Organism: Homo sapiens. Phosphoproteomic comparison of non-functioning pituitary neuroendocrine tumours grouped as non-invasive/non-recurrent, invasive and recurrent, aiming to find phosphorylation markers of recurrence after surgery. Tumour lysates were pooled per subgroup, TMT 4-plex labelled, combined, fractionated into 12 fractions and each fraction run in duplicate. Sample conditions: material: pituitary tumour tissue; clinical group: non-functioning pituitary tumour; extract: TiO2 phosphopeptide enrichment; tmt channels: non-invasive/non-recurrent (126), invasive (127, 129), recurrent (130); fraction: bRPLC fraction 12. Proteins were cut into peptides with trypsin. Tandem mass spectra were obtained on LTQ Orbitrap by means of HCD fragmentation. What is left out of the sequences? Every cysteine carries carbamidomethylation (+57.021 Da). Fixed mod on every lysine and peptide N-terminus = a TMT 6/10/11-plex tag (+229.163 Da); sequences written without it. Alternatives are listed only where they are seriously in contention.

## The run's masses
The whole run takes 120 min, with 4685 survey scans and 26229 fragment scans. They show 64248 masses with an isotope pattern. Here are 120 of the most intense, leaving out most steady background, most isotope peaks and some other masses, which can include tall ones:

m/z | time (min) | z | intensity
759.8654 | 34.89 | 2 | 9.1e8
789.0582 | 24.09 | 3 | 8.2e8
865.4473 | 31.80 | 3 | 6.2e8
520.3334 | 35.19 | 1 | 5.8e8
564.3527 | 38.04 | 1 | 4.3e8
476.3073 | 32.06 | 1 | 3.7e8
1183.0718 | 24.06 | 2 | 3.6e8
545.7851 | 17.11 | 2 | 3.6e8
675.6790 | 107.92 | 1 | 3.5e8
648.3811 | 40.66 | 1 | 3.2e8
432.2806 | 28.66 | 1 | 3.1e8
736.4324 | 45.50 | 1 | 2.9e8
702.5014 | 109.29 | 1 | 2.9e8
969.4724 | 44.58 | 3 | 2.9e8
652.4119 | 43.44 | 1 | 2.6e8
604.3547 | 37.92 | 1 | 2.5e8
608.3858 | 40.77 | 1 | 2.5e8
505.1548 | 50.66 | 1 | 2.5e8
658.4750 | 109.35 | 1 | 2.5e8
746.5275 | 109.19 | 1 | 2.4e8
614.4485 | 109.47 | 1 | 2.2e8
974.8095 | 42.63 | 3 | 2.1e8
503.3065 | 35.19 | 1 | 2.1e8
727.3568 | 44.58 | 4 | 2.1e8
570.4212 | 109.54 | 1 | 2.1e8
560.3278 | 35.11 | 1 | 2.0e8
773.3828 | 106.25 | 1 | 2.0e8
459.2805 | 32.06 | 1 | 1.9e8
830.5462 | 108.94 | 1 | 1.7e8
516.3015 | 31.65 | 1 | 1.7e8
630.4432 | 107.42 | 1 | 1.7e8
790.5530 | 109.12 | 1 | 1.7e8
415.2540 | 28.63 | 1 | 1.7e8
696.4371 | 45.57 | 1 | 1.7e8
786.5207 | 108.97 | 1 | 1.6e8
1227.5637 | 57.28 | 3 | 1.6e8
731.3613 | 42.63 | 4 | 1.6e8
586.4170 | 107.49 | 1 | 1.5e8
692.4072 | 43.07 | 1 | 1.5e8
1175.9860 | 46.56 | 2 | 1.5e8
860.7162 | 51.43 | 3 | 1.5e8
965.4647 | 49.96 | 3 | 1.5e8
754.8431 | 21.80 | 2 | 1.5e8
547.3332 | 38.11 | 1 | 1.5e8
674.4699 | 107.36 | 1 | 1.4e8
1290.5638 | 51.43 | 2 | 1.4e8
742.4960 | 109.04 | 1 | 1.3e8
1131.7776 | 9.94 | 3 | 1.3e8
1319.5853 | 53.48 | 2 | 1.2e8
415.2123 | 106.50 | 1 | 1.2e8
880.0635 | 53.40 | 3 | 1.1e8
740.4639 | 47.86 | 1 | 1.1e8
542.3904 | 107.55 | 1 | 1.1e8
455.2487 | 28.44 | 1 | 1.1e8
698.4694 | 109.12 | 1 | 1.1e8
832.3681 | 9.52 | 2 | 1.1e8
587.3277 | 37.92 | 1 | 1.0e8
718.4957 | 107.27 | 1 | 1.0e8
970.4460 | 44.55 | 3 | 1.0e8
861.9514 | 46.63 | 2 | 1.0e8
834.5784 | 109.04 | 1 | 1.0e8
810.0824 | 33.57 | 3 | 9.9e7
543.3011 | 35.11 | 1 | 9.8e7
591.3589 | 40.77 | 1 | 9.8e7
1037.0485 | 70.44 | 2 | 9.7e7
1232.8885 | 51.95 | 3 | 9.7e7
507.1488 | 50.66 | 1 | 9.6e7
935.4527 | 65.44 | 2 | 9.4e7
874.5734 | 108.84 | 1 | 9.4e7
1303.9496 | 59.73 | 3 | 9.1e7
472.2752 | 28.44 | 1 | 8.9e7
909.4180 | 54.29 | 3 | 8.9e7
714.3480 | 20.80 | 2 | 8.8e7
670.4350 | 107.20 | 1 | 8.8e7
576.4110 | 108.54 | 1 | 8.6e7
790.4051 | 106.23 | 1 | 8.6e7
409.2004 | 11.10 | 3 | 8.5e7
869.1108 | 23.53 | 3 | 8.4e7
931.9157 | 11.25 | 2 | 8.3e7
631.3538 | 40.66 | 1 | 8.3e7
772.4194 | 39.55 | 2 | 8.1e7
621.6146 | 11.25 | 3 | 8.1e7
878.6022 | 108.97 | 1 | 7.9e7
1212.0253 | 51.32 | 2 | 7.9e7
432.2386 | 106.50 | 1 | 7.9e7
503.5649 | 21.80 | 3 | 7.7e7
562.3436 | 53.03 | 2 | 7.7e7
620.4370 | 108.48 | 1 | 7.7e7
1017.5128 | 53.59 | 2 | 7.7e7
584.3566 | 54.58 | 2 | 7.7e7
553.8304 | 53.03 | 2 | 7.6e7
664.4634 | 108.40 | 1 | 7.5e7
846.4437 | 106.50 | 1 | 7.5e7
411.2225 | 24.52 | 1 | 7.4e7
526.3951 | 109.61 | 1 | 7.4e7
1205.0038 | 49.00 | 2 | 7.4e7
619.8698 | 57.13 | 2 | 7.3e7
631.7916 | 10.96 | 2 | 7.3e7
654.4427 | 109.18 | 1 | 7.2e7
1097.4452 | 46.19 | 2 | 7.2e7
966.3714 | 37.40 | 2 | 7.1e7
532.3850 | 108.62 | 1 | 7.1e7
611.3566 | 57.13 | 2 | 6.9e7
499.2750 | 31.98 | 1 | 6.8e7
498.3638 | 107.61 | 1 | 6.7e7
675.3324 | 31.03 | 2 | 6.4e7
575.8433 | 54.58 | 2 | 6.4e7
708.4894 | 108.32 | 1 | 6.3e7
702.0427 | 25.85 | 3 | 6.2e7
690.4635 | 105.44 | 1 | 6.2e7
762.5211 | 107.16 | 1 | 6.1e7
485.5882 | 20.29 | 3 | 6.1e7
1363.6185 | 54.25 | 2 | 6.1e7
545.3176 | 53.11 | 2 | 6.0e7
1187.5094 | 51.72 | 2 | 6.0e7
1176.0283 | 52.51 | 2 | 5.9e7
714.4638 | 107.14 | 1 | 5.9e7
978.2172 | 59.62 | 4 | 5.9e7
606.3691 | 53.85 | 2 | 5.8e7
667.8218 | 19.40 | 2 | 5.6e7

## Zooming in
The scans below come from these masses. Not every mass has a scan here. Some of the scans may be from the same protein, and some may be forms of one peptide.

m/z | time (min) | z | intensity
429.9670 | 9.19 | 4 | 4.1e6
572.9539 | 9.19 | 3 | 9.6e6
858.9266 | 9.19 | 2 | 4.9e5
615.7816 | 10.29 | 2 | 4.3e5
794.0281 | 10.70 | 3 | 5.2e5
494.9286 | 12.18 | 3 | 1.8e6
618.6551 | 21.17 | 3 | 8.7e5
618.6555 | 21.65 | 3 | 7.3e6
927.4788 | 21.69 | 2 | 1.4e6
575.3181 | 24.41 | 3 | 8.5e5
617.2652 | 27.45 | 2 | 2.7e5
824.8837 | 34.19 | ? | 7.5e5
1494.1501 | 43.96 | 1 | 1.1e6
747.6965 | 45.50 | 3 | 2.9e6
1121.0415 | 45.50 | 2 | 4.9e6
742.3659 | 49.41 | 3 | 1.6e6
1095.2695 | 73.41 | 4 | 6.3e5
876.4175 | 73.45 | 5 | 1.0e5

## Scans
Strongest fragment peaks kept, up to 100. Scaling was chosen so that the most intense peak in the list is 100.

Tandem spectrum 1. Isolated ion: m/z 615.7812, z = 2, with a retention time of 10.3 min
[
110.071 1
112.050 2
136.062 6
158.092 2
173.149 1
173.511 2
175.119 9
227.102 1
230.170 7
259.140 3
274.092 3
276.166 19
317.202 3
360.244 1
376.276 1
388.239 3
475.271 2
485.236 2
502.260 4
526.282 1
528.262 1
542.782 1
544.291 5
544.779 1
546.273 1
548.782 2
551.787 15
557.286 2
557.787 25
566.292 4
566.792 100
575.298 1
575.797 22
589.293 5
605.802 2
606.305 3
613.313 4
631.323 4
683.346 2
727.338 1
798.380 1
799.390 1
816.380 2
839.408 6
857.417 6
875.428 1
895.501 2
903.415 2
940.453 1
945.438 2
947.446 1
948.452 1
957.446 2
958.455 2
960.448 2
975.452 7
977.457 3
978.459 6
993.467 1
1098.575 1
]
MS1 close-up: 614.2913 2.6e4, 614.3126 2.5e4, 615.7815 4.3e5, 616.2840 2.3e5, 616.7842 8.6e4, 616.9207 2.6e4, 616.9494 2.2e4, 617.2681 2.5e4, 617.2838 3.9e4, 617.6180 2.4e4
Best match: SASS[Phospho]SPETR
Chance of being right: 95%
Protein: Serine/arginine repetitive matrix protein 2 (SRRM2, Q9UQ35)
Assignments:
175.12  y1+ +R
276.17  y2+ +T
502.26  y4+ +PE
589.29  y5+ +S
317.20  b1+ +S
388.24  b2+ +A
475.27  b3+ +S
158.09  y1-NH3+
259.14  y2-NH3+
485.24  y4-NH3+
816.38  y8-H3PO4+
544.29  b4-H3PO4+
631.32  b5-H3PO4+
857.42  b7-H3PO4+
360.24  a2+
566.79  parent-H3PO4++
227.10  PE internal
230.17  cleaved tag

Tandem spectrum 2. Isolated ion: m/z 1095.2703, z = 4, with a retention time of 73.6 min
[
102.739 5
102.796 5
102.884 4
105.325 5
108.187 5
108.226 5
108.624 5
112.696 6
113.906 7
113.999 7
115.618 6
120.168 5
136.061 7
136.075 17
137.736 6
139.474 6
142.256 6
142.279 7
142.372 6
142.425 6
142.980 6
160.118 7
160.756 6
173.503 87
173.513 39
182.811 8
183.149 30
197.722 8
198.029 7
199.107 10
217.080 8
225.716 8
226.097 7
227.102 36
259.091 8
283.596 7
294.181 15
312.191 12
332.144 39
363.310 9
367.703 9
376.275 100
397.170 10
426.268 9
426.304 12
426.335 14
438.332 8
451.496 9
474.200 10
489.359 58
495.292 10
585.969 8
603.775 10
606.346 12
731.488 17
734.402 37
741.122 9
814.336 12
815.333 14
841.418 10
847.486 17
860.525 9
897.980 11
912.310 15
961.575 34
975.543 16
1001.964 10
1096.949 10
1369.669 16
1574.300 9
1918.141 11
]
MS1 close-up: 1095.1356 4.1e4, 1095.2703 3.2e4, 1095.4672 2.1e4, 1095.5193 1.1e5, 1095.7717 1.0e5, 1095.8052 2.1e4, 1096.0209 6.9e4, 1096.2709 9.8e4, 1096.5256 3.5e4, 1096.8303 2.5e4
Best match: TFQQIQEEEDDDYPGSYS[Phospho]PQDPSAGPLLTEELIK
Chance of being right: 40%
Other candidates: TFQQIQEEEDDDYPGSY[Phospho]SPQDPSAGPLLTEELIK - 15%; TFQQIQEEEDDDY[Phospho]PGSYSPQDPSAGPLLTEELIK - 15%; TFQQIQEEEDDDYPGS[Phospho]YSPQDPSAGPLLTEELIK - 10%
Positional isomers that this scan does not fully resolve.
Protein: Regulation of nuclear pre-mRNA domain-containing protein 1B (RPRD1B, Q9NQG5), if the peptide is right
Assignments, assuming the first:
376.28  y1+ +K
489.36  y2+ +I
731.49  y4+ +EL
860.53  y5+ +E
961.58  y6+ +T
606.35  b3+ +TFQ
734.40  b4+ +Q
847.49  b5+ +I
975.54  b6+ +Q
136.08  Y immonium

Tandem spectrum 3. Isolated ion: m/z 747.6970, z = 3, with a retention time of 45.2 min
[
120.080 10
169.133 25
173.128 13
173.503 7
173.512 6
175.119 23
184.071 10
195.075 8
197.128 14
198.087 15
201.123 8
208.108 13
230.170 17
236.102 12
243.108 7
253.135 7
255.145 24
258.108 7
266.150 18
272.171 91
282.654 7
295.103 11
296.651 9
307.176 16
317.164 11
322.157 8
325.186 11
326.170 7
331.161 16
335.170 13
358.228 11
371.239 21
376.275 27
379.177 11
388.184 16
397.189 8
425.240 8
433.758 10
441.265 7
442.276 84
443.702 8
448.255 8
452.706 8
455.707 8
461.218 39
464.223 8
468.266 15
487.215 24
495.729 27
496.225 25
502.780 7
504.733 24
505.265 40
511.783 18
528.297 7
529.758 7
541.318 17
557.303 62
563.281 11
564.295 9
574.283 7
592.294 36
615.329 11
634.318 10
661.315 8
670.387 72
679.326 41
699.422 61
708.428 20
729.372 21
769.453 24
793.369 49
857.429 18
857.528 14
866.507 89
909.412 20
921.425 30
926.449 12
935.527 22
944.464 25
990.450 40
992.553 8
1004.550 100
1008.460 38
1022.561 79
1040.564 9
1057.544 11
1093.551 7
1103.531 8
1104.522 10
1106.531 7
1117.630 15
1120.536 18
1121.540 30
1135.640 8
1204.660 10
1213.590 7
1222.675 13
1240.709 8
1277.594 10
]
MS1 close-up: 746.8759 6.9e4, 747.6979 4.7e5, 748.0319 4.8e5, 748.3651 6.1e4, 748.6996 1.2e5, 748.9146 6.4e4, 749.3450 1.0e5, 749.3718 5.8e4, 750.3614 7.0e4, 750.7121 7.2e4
Best match: AGM[Oxidation]SSNQSISS[Phospho]PVLDAVPR
Chance of being right: 99%
Protein: Serine/arginine repetitive matrix protein 2 (SRRM2, Q9UQ35)
Assignments:
175.12  y1+ +R
272.17  y2+ +P
371.24  y3+ +V
442.28  y4+ +A
557.30  y5+ +D
670.39  y6+ +L
769.45  y7+ +V
866.51  y8+ +P
433.76  y8++
1120.54  y10+ +SS[Phospho]
358.23  b2+ +AG
505.27  b3+ +M[Oxidation]
592.29  b4+ +S
679.33  b5+ +S
793.37  b6+ +N
921.43  b7+ +Q
1008.46  b8+ +S
1121.54  b9+ +I
255.15  y2-NH3+
425.24  y8-NH3++
935.53  y9-H3PO4+
468.27  y9-H3PO4++
1022.56  y10-H3PO4+
511.78  y10-H3PO4++
1135.64  y11-H3PO4+
1222.68  y12-H3PO4+
441.27  b3-CH4SO+
528.30  b4-CH4SO+
574.28  b4-H2O+
615.33  b5-CH4SO+
661.32  b5-H2O+
729.37  b6-CH4SO+
857.43  b7-CH4SO+
944.46  b8-CH4SO+
990.45  b8-H2O+
1057.54  b9-CH4SO+
1103.53  b9-H2O+
1104.52  b9-NH3+
1277.59  b11-H3PO4+
1093.55  a9+
169.13  PV-CO internal
173.13  SI-CO internal
197.13  PV internal
201.12  SI internal
243.11  NQ internal
230.17  cleaved tag

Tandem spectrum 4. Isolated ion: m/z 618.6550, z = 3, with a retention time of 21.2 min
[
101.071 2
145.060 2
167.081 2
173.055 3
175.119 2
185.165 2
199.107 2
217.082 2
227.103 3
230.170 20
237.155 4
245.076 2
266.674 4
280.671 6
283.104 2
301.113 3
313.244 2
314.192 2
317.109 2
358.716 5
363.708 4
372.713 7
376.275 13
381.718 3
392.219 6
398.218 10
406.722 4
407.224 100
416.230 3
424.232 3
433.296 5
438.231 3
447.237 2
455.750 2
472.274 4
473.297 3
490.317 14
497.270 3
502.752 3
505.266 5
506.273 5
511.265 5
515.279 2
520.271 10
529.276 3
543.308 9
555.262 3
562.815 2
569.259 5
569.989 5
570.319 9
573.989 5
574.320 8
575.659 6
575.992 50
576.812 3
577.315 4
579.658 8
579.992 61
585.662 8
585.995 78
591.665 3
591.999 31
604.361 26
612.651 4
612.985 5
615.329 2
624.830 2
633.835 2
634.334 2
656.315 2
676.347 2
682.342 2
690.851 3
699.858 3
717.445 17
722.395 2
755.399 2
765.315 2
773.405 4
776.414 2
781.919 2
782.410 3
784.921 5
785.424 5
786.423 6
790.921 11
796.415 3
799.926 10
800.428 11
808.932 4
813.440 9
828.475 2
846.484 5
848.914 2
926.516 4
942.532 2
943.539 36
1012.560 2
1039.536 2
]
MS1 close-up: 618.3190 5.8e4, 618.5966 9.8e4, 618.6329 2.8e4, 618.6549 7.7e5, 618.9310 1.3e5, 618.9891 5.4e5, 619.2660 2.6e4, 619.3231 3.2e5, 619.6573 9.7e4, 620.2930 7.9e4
Best match: SRSPSS[Phospho]PELNNK
Chance of being right: 90%
Other candidates: SRSPS[Phospho]SPELNNK - 10%
Positional isomers that this scan does not fully resolve.
Protein: Serine/arginine repetitive matrix protein 2 (SRRM2, Q9UQ35)
Assignments, assuming the first:
376.28  y1+ +K
490.32  y2+ +N
604.36  y3+ +N
717.45  y4+ +L
846.48  y5+ +E
943.54  y6+ +P
472.27  y6++
237.16  b2++ +SR
280.67  b3++ +S
372.71  b5++ +PS
569.26  b8++ +S[Phospho]PE
828.48  y5-H2O+
926.52  y6-NH3+
1012.56  y7-H3PO4+
543.31  b3-NH3+
363.71  b5-H2O++
813.44  b6-H3PO4+
407.22  b6-H3PO4++
455.75  b7-H3PO4++
1039.54  b8-H3PO4+
520.27  b8-H3PO4++
576.81  b9-H3PO4++
633.84  b10-H3PO4++
690.85  b11-H3PO4++
586.00  parent-H3PO4+++
612.65  parent-H2O+++
612.99  parent-NH3+++
199.11  PE-CO internal
227.10  PE internal
230.17  cleaved tag
577.32  b9-H3PO4++ iso1
634.33  b10-H3PO4++ iso1

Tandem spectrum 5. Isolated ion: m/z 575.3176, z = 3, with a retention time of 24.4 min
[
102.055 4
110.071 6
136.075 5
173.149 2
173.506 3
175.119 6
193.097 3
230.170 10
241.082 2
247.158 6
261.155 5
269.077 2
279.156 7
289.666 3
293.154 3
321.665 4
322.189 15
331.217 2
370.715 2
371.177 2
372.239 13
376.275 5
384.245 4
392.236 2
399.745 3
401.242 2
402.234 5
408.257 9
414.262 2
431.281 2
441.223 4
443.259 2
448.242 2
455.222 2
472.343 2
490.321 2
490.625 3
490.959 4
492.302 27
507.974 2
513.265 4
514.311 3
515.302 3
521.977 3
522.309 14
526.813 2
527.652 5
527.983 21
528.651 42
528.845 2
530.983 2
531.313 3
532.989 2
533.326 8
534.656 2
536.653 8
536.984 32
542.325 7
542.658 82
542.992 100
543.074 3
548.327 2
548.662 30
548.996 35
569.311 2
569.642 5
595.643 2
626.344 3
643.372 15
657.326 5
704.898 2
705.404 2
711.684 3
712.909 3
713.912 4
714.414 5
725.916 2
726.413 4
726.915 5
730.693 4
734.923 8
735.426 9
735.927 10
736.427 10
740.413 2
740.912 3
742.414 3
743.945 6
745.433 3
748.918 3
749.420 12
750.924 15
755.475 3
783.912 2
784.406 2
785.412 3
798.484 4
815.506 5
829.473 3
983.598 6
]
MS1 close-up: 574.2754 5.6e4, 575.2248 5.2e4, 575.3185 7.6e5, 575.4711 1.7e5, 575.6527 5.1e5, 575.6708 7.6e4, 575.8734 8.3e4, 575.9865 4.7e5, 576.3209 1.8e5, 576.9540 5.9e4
Best match: SRTS[Phospho]PAPWKR
Chance of being right: 80%
Other candidates: S[Phospho]RTSPAPWKR - 10%
Positional isomers that this scan does not fully resolve.
Protein: Serine/arginine repetitive matrix protein 2 (SRRM2, Q9UQ35)
Assignments, assuming the first:
175.12  y1+ +R
815.51  y4+ +PWK
408.26  y4++
983.60  y6+ +PA
492.30  y6++
371.18  b4++
455.22  b6++ +PA
798.48  y4-NH3+
399.75  y4-NH3++
526.81  y7-H3PO4++
643.37  b4-H3PO4+
322.19  b4-H3PO4++
370.72  b5-H3PO4++
542.66  parent-H3PO4+++
569.31  parent-H2O+++
569.64  parent-NH3+++
230.17  cleaved tag
542.99  parent-H3PO4+++ iso1

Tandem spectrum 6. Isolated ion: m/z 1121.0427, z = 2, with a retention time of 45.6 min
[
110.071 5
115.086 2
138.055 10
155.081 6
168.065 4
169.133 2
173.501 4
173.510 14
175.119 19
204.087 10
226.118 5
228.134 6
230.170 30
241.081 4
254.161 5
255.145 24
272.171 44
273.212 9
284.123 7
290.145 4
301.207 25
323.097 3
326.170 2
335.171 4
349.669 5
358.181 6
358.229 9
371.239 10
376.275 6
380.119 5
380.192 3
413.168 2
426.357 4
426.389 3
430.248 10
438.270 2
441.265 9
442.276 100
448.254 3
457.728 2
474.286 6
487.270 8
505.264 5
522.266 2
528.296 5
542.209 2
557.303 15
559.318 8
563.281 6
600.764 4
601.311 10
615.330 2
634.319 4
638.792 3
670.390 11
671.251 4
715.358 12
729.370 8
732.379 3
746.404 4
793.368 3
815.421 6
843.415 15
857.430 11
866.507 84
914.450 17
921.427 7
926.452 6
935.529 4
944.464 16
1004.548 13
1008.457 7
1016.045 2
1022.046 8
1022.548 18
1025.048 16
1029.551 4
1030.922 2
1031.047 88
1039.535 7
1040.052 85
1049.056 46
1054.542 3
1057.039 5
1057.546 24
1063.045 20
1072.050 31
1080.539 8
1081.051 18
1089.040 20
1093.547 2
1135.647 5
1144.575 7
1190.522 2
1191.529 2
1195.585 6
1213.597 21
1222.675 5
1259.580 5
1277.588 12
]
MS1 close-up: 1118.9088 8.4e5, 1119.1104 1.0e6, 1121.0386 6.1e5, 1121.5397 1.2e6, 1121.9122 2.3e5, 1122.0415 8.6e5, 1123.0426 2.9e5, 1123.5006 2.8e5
The same neutral mass as scan 3, at another charge and at about the same time. Recurring here: that scan's b8+, y1+, y2+, y3+, y4+, y5+, y6+ and y8+.
Best match: AGM[Oxidation]SSNQSISS[Phospho]PVLDAVPR
Chance of being right: 95%
Protein: Serine/arginine repetitive matrix protein 2 (SRRM2, Q9UQ35)
Assignments:
175.12  y1+ +R
272.17  y2+ +P
371.24  y3+ +V
442.28  y4+ +A
557.30  y5+ +D
670.39  y6+ +L
866.51  y8+ +PV
301.21  b1+ +A
358.23  b2+ +G
505.26  b3+ +M[Oxidation]
793.37  b6+ +SSN
921.43  b7+ +Q
1008.46  b8+ +S
254.16  y2-H2O+
255.15  y2-NH3+
935.53  y9-H3PO4+
1135.65  y11-H3PO4+
1222.68  y12-H3PO4+
441.27  b3-CH4SO+
528.30  b4-CH4SO+
615.33  b5-CH4SO+
729.37  b6-CH4SO+
857.43  b7-CH4SO+
944.46  b8-CH4SO+
1057.55  b9-CH4SO+
1144.58  b10-CH4SO+
1277.59  b11-H3PO4+
273.21  a1+
1072.05  parent-H3PO4++
1089.04  parent-CH4SO++
230.17  cleaved tag

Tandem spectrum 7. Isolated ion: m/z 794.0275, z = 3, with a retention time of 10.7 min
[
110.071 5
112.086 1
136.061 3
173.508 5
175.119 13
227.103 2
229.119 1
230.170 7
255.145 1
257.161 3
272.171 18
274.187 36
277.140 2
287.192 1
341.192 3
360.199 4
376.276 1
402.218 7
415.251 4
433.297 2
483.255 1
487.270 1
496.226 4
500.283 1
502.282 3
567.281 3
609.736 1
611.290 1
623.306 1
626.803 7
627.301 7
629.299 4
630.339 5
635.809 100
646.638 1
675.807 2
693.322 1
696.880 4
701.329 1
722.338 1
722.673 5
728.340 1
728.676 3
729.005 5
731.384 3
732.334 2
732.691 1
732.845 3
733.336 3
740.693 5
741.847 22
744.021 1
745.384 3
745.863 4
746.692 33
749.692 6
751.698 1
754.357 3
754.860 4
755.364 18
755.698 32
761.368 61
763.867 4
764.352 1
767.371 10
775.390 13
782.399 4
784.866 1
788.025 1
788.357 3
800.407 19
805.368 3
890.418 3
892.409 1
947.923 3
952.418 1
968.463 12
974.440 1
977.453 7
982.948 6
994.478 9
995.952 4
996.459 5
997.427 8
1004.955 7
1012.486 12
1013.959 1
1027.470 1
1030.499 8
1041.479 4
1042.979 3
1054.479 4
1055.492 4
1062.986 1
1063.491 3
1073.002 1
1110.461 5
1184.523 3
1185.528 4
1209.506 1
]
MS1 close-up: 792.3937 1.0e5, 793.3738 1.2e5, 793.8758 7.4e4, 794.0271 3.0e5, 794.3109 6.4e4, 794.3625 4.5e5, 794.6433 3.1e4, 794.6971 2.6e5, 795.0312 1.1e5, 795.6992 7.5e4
Best match: GQSQTS[Phospho]PDHRSDTSSPEVR
Chance of being right: 98%
Protein: Serine/arginine repetitive matrix protein 2 (SRRM2, Q9UQ35)
Assignments:
175.12  y1+ +R
274.19  y2+ +V
500.28  y4+ +PE
775.39  y7+ +TSS
890.42  y8+ +D
977.45  y9+ +S
567.28  y10++ +R
635.81  y11++ +H
693.32  y12++ +D
741.85  y13++ +P
287.19  b1+ +G
415.25  b2+ +Q
502.28  b3+ +S
630.34  b4+ +Q
731.38  b5+ +T
1110.46  b8+ +S[Phospho]PD
257.16  y2-NH3+
483.26  y4-NH3+
626.80  y11-H2O++
627.30  y11-NH3++
732.85  y13-H2O++
733.34  y13-NH3++
800.41  b6-H3PO4+
1012.49  b8-H3PO4+
754.36  b12-H3PO4++
1004.96  b17-H3PO4++
761.37  parent-H3PO4+++
788.03  parent-H2O+++
788.36  parent-NH3+++
227.10  PE internal
229.12  EV internal
496.23  DHRS internal
110.07  H immonium
112.09  R-NH3 immonium
230.17  cleaved tag
754.86  b12-H3PO4++ iso1

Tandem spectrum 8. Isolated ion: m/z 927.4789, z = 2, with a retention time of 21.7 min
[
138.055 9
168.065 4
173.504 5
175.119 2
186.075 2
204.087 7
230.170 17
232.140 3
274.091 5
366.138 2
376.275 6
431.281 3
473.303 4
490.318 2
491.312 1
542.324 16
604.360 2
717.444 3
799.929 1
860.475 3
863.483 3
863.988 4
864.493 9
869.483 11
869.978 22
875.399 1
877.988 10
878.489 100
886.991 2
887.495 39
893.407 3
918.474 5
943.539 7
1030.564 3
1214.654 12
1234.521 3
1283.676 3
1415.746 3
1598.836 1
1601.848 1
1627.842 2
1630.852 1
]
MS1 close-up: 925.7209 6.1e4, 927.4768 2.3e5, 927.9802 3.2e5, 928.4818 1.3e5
The same neutral mass as scan 4, at another charge and at about the same time. A modification may sit on another residue here, which would move the fragments between the two sites. Shared peaks include scan 4's y1+, y2+, y3+, y4+ and y6+.
Best match: SRS[Phospho]PSSPELNNK
Chance of being right: 98%
Protein: Serine/arginine repetitive matrix protein 2 (SRRM2, Q9UQ35)
Assignments:
376.28  y1+ +K
490.32  y2+ +N
604.36  y3+ +N
717.44  y4+ +L
943.54  y6+ +PE
1030.56  y7+ +S
1214.65  y9+ +PS
473.30  b2+ +SR
1283.68  y10-H3PO4+
542.32  b3-H3PO4+
893.41  b6-H2O+
878.49  parent-H3PO4++
918.47  parent-H2O++
230.17  cleaved tag

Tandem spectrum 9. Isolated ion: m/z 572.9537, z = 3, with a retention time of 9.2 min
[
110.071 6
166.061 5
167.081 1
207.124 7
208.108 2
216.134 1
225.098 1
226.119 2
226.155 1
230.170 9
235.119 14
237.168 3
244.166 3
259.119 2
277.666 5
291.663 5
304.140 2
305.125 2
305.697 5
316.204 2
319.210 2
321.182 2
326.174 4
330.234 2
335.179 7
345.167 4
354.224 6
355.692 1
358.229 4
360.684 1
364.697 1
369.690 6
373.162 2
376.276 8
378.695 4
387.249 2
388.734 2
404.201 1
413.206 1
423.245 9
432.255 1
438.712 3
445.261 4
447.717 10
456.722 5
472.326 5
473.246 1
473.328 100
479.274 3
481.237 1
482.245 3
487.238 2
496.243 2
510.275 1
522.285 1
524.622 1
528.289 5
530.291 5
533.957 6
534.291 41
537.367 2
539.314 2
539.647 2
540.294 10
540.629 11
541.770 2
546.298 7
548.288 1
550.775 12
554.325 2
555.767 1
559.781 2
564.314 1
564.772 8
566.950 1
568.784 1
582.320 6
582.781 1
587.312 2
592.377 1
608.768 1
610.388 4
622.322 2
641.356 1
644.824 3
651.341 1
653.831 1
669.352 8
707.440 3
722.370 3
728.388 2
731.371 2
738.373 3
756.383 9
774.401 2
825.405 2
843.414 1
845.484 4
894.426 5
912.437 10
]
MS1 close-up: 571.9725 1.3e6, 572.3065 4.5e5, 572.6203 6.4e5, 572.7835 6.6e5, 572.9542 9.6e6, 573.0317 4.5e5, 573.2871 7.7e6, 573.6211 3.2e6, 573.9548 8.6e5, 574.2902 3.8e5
Best match: QSHSSSS[Phospho]PHPK
Chance of being right: 98%
Protein: Serine/arginine repetitive matrix protein 2 (SRRM2, Q9UQ35)
Assignments:
376.28  y1+ +K
473.33  y2+ +P
237.17  y2++
610.39  y3+ +H
305.70  y3++
707.44  y4+ +P
354.22  y4++
481.24  y6++ +SS[Phospho]
358.23  b1+ +Q
445.26  b2+ +S
582.32  b3+ +H
291.66  b3++
669.35  b4+ +S
335.18  b4++
756.38  b5+ +S
378.70  b5++
843.41  b6+ +S
592.38  y3-H2O+
388.73  y5-H3PO4++
432.26  y6-H3PO4++
564.31  b3-H2O+
651.34  b4-H2O+
326.17  b4-H2O++
738.37  b5-H2O+
369.69  b5-H2O++
825.41  b6-H2O+
413.21  b6-H2O++
912.44  b7-H3PO4+
456.72  b7-H3PO4++
330.23  a1+
554.33  a3+
641.36  a4+
728.39  a5+
540.29  parent-H3PO4+++
566.95  parent-H2O+++
207.12  PH-CO internal
225.10  SH internal
235.12  PH internal
110.07  H immonium
230.17  cleaved tag
540.63  parent-H3PO4+++ iso1

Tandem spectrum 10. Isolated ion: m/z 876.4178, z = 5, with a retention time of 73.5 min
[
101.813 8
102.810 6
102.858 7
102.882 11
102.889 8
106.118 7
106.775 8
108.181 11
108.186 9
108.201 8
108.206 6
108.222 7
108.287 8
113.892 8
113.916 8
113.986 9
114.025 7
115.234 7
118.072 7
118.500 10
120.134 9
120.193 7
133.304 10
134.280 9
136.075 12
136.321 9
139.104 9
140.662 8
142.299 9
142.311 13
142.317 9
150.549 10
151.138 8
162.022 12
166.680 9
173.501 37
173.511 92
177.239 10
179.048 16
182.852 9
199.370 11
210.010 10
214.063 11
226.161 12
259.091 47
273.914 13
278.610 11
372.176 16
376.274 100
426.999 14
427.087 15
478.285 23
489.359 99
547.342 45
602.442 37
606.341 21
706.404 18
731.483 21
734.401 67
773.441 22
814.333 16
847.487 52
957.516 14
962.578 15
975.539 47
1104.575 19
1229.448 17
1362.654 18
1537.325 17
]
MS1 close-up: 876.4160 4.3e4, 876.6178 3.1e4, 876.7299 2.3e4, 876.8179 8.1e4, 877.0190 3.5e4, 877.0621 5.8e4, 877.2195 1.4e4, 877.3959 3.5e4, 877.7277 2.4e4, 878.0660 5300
Best match: TFQQIQEEEDDDYPGSYS[Phospho]PQDPSAGPLLTEELIK
Chance of being right: 40%
Other candidates: TFQQIQEEEDDDYPGSYSPQDPSAGPLLT[Phospho]EELIK - 10%; TFQQIQEEEDDDYPGS[Phospho]YSPQDPSAGPLLTEELIK - 10%; TFQQIQEEEDDDYPGSYSPQDPS[Phospho]AGPLLTEELIK - 10%
Positional isomers that this scan does not fully resolve.
Protein: Regulation of nuclear pre-mRNA domain-containing protein 1B (RPRD1B, Q9NQG5), if the peptide is right
Assignments, assuming the first:
376.27  y1+ +K
489.36  y2+ +I
602.44  y3+ +L
731.48  y4+ +E
478.29  b2+ +TF
606.34  b3+ +Q
734.40  b4+ +Q
847.49  b5+ +I
975.54  b6+ +Q
1104.58  b7+ +E
1362.65  b9+ +EE
706.40  a4+
372.18  EEL internal
136.08  Y immonium

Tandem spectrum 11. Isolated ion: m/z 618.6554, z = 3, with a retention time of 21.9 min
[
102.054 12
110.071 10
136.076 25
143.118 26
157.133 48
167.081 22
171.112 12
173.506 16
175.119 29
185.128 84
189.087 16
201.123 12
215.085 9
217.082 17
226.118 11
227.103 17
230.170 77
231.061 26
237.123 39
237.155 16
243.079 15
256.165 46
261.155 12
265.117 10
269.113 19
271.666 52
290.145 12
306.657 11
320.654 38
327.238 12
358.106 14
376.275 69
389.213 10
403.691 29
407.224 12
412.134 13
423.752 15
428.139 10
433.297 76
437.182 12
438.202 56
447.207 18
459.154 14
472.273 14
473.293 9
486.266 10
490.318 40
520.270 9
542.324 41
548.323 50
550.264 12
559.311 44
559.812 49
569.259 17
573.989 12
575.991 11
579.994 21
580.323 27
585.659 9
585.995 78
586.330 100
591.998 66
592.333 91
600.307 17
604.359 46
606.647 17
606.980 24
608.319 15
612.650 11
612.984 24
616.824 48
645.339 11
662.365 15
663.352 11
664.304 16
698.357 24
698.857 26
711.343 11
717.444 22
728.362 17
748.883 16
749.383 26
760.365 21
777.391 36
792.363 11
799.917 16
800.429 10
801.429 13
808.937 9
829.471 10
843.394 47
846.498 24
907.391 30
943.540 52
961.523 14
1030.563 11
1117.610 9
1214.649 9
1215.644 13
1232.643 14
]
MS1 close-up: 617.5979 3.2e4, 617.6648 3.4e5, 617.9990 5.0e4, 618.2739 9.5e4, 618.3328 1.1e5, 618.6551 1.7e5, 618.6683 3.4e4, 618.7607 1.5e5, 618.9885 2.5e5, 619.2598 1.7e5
The same neutral mass as scan 8, at another charge and at about the same time. Recurring here: scan 8's y1+, y2+, y3+, y4+, y6+, y7+ and y9+.
Best match: SRS[Phospho]PSSPELNNK
Chance of being right: 95%
Protein: Serine/arginine repetitive matrix protein 2 (SRRM2, Q9UQ35)
Assignments:
376.28  y1+ +K
490.32  y2+ +N
604.36  y3+ +N
717.44  y4+ +L
423.75  y5++ +E
943.54  y6+ +P
472.27  y6++
1030.56  y7+ +S
1117.61  y8+ +S
559.31  y8++
1214.65  y9+ +P
237.16  b2++ +SR
320.65  b3++ +S[Phospho]
569.26  b8++
473.29  y2-NH3+
542.32  b3-H3PO4+
271.67  b3-H3PO4++
403.69  b5-H2O++
407.22  b6-H3PO4++
447.21  b6-H2O++
520.27  b8-H3PO4++
586.00  parent-H3PO4+++
612.65  parent-H2O+++
612.98  parent-NH3+++
102.05  E immonium
230.17  cleaved tag
559.81  y8++ iso1
586.33  parent-H3PO4+++ iso1
1215.64  y9+ iso1

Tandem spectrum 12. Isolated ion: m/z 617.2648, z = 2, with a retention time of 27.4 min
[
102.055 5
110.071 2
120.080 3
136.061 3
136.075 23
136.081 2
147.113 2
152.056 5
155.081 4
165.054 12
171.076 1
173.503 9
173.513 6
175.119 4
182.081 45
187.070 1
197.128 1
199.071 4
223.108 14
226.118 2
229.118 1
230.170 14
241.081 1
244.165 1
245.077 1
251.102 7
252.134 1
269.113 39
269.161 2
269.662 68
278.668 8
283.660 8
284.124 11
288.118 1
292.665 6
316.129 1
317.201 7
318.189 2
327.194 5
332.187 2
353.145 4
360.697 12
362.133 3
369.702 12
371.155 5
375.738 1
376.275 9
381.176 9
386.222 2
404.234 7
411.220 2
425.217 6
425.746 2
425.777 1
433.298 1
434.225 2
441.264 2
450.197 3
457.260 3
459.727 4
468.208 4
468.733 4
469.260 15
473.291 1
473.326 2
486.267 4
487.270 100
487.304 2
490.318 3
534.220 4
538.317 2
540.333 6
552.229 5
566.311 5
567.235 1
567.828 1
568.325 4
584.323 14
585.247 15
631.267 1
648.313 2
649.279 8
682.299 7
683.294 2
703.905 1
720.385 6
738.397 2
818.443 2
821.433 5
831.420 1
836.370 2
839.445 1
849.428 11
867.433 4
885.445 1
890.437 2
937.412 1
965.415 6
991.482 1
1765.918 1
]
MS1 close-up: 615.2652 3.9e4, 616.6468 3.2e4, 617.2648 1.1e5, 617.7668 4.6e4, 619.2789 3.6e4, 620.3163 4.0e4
Best match: SST[Phospho]PPGESY
Chance of being right: 95%
Protein: Serine/arginine repetitive matrix protein 2 (SRRM2, Q9UQ35)
Assignments:
182.08  y1+ +Y
269.11  y2+ +S
552.23  y5+ +PGE
649.28  y6+ +P
317.20  b1+ +S
404.23  b2+ +S
585.25  b3+ +T[Phospho]
682.30  b4+ +P
836.37  b6+ +PG
965.42  b7+ +E
251.10  y2-H2O+
534.22  y5-H2O+
631.27  y6-H2O+
386.22  b2-H2O+
487.27  b3-H3PO4+
567.24  b3-H2O+
584.32  b4-H3PO4+
738.40  b6-H3PO4+
867.43  b7-H3PO4+
155.08  PG internal
187.07  GE internal
252.13  PPG internal
284.12  PGE internal
371.16  PGES internal
381.18  PPGE internal
468.21  PPGES internal
102.06  E immonium
136.08  Y immonium
230.17  cleaved tag

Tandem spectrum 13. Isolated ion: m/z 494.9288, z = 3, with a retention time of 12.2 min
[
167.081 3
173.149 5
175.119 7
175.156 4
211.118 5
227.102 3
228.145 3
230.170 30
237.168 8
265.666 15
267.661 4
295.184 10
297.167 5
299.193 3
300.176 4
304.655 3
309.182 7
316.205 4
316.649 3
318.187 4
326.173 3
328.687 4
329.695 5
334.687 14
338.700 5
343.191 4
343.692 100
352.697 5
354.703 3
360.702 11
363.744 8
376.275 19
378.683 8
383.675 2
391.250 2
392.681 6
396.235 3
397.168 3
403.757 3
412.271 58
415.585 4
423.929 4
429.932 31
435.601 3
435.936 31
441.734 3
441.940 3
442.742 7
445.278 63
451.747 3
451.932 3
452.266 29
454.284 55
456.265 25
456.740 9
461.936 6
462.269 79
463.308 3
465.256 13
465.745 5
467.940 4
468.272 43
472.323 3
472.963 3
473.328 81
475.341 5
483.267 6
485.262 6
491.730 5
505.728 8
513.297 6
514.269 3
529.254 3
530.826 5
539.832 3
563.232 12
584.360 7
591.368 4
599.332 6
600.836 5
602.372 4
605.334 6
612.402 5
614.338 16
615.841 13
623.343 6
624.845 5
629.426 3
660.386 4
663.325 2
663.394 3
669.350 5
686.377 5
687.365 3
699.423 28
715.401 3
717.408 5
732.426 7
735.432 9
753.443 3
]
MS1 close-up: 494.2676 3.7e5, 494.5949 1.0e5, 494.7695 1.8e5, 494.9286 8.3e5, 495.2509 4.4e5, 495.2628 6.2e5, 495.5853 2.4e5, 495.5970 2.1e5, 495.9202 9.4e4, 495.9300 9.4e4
Best match: GSRSS[Phospho]PEPK
Chance of being right: 80%
Other candidates: GSRS[Phospho]SPEPK - 20%
Positional isomers that this scan does not fully resolve.
Protein: Serine/arginine repetitive matrix protein 2 (SRRM2, Q9UQ35)
Assignments, assuming the first:
376.28  y1+ +K
473.33  y2+ +P
237.17  y2++
602.37  y3+ +E
699.42  y4+ +P
265.67  b3++ +GSR
309.18  b4++ +S
392.68  b5++ +S[Phospho]
505.73  b7++ +PE
584.36  y3-H2O+
513.30  b3-NH3+
300.18  b4-H2O++
686.38  b5-H3PO4+
343.69  b5-H3PO4++
383.68  b5-H2O++
456.74  b7-H3PO4++
462.27  parent-H3PO4+++
230.17  cleaved tag

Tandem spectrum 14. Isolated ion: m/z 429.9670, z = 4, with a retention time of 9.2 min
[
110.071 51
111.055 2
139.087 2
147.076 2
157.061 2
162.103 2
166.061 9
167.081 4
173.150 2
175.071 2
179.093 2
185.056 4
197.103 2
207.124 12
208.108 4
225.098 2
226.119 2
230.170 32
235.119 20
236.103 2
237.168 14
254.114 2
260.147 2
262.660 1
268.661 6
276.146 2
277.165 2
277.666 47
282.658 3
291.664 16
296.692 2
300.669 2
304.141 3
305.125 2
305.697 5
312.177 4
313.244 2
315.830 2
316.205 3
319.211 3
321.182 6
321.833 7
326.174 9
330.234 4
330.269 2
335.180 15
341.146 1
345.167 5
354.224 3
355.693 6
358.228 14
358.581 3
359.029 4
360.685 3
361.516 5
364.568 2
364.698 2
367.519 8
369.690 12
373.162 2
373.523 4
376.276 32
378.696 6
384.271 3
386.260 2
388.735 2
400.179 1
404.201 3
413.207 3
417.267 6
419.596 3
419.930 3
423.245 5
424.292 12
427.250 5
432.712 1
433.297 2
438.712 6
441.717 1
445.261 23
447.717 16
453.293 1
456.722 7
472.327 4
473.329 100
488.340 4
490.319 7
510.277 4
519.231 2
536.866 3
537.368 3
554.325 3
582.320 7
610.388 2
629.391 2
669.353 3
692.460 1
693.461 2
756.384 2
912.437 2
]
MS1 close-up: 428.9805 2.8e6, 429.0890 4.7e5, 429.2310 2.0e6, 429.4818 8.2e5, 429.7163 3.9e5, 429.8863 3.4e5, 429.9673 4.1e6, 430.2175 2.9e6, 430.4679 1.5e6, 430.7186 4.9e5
Same neutral mass as scan 9, at another charge and at about the same time. Shared peaks include that scan's b5+, b5++, y1+, y2+, y2++, y3+, y3++ and y4++.
Best match: QSHSSSS[Phospho]PHPK
Chance of being right: 75%
Other candidates: QSHSSS[Phospho]SPHPK - 20%
Positional isomers that this scan does not fully resolve.
Protein: Serine/arginine repetitive matrix protein 2 (SRRM2, Q9UQ35)
Assignments, assuming the first:
376.28  y1+ +K
473.33  y2+ +P
237.17  y2++
610.39  y3+ +H
305.70  y3++
354.22  y4++ +P
358.23  b1+ +Q
445.26  b2+ +S
582.32  b3+ +H
291.66  b3++
669.35  b4+ +S
335.18  b4++
756.38  b5+ +S
378.70  b5++
388.74  y5-H3PO4++
427.25  b2-H2O+
282.66  b3-H2O++
326.17  b4-H2O++
369.69  b5-H2O++
413.21  b6-H2O++
912.44  b7-H3PO4+
456.72  b7-H3PO4++
330.23  a1+
417.27  a2+
554.33  a3+
147.08  SS-CO internal
157.06  SS-H2O internal
175.07  SS internal
197.10  SH-CO internal
207.12  PH-CO internal
225.10  SH internal
235.12  PH internal
110.07  H immonium
230.17  cleaved tag

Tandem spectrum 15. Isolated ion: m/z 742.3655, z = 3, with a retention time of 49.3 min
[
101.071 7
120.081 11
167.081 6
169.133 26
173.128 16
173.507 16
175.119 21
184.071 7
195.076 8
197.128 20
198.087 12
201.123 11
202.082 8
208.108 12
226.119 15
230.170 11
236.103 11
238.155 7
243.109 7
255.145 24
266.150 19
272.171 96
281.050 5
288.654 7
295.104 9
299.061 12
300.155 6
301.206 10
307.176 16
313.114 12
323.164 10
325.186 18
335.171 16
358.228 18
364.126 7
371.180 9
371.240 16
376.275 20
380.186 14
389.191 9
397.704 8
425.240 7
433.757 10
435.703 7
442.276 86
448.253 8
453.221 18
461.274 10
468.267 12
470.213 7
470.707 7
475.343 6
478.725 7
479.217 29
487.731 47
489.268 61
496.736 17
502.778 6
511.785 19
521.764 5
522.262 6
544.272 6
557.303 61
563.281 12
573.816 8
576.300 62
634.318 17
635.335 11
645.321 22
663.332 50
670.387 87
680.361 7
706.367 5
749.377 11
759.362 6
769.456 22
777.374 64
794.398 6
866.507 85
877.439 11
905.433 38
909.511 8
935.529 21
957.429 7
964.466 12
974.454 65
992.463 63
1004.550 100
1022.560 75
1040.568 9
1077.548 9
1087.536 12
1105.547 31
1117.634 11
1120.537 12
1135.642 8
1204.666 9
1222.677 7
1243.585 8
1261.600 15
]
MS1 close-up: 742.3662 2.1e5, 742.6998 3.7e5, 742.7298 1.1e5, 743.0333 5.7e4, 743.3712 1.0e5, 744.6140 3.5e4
Against scan 3, this peptide measures about 15.99 Da lighter. The peaks in common include scan 3's y3+, y4+, y5+, y6+, y7+, y8+, y8++ and y10+. Shifted by that mass: scan 3's b3+ to 489.27, b4+ to 576.30, b5+ to 663.33, b6+ to 777.37, b7+ to 905.43.
Best match: AGMSSNQSISS[Phospho]PVLDAVPR
Chance of being right: 98%
Protein: Serine/arginine repetitive matrix protein 2 (SRRM2, Q9UQ35)
Assignments:
175.12  y1+ +R
272.17  y2+ +P
371.24  y3+ +V
442.28  y4+ +A
557.30  y5+ +D
670.39  y6+ +L
769.46  y7+ +V
866.51  y8+ +P
433.76  y8++
1120.54  y10+ +SS[Phospho]
301.21  b1+ +A
358.23  b2+ +G
489.27  b3+ +M
576.30  b4+ +S
663.33  b5+ +S
777.37  b6+ +N
905.43  b7+ +Q
992.46  b8+ +S
1105.55  b9+ +I
255.15  y2-NH3+
425.24  y8-NH3++
935.53  y9-H3PO4+
468.27  y9-H3PO4++
1022.56  y10-H3PO4+
511.79  y10-H3PO4++
1135.64  y11-H3PO4+
1222.68  y12-H3PO4+
645.32  b5-H2O+
759.36  b6-H2O+
974.45  b8-H2O+
1087.54  b9-H2O+
1261.60  b11-H3PO4+
461.27  a3+
635.34  a5+
749.38  a6+
877.44  a7+
964.47  a8+
1077.55  a9+
169.13  PV-CO internal
173.13  SI-CO internal
184.07  SN-H2O internal
197.13  PV internal
201.12  SI internal
202.08  SN internal
243.11  NQ internal
300.16  LDA internal
364.13  S[Phospho]PV internal
101.07  Q immonium
230.17  cleaved tag

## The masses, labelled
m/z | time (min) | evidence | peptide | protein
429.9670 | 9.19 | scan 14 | QSHSSSS[Phospho]PHPK (site uncertain) | SRRM2
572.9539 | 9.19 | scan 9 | QSHSSSS[Phospho]PHPK | SRRM2
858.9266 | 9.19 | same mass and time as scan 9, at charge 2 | QSHSSSS[Phospho]PHPK | SRRM2
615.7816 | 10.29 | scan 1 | SASS[Phospho]SPETR | SRRM2
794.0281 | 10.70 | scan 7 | GQSQTS[Phospho]PDHRSDTSSPEVR | SRRM2
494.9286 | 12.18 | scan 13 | GSRSS[Phospho]PEPK (site uncertain) | SRRM2
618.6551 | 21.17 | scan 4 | SRSPSS[Phospho]PELNNK (site uncertain) | SRRM2
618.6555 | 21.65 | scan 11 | SRS[Phospho]PSSPELNNK | SRRM2
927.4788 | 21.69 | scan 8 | SRS[Phospho]PSSPELNNK | SRRM2
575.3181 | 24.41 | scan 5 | SRTS[Phospho]PAPWKR (site uncertain) | SRRM2
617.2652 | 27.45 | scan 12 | SST[Phospho]PPGESY | SRRM2
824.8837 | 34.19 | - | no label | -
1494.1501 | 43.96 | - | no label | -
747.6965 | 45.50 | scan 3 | AGM[Oxidation]SSNQSISS[Phospho]PVLDAVPR | SRRM2
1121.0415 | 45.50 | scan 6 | AGM[Oxidation]SSNQSISS[Phospho]PVLDAVPR | SRRM2
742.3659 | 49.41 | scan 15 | AGMSSNQSISS[Phospho]PVLDAVPR | SRRM2
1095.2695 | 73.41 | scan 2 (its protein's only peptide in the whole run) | TFQQIQEEEDDDYPGSYS[Phospho]PQDPSAGPLLTEELIK (only a guess) | RPRD1B, if the peptide is right (rests on one peptide)
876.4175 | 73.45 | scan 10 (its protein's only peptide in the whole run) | TFQQIQEEEDDDYPGSYS[Phospho]PQDPSAGPLLTEELIK (only a guess) | RPRD1B, if the peptide is right (rests on one peptide)

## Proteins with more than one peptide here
- Scans 1, 3, 4, 5, 6, 7, 8, 9, 11, 12, 13, 14 and 15: 8 peptides of Serine/arginine repetitive matrix protein 2 (SRRM2, Q9UQ35). These scans cover residues 833-843, 1041-1049, 1059-1077, 1394-1412, 1497-1508, 1671-1679, 1709-1717 and 1854-1863 of its 2752 residues.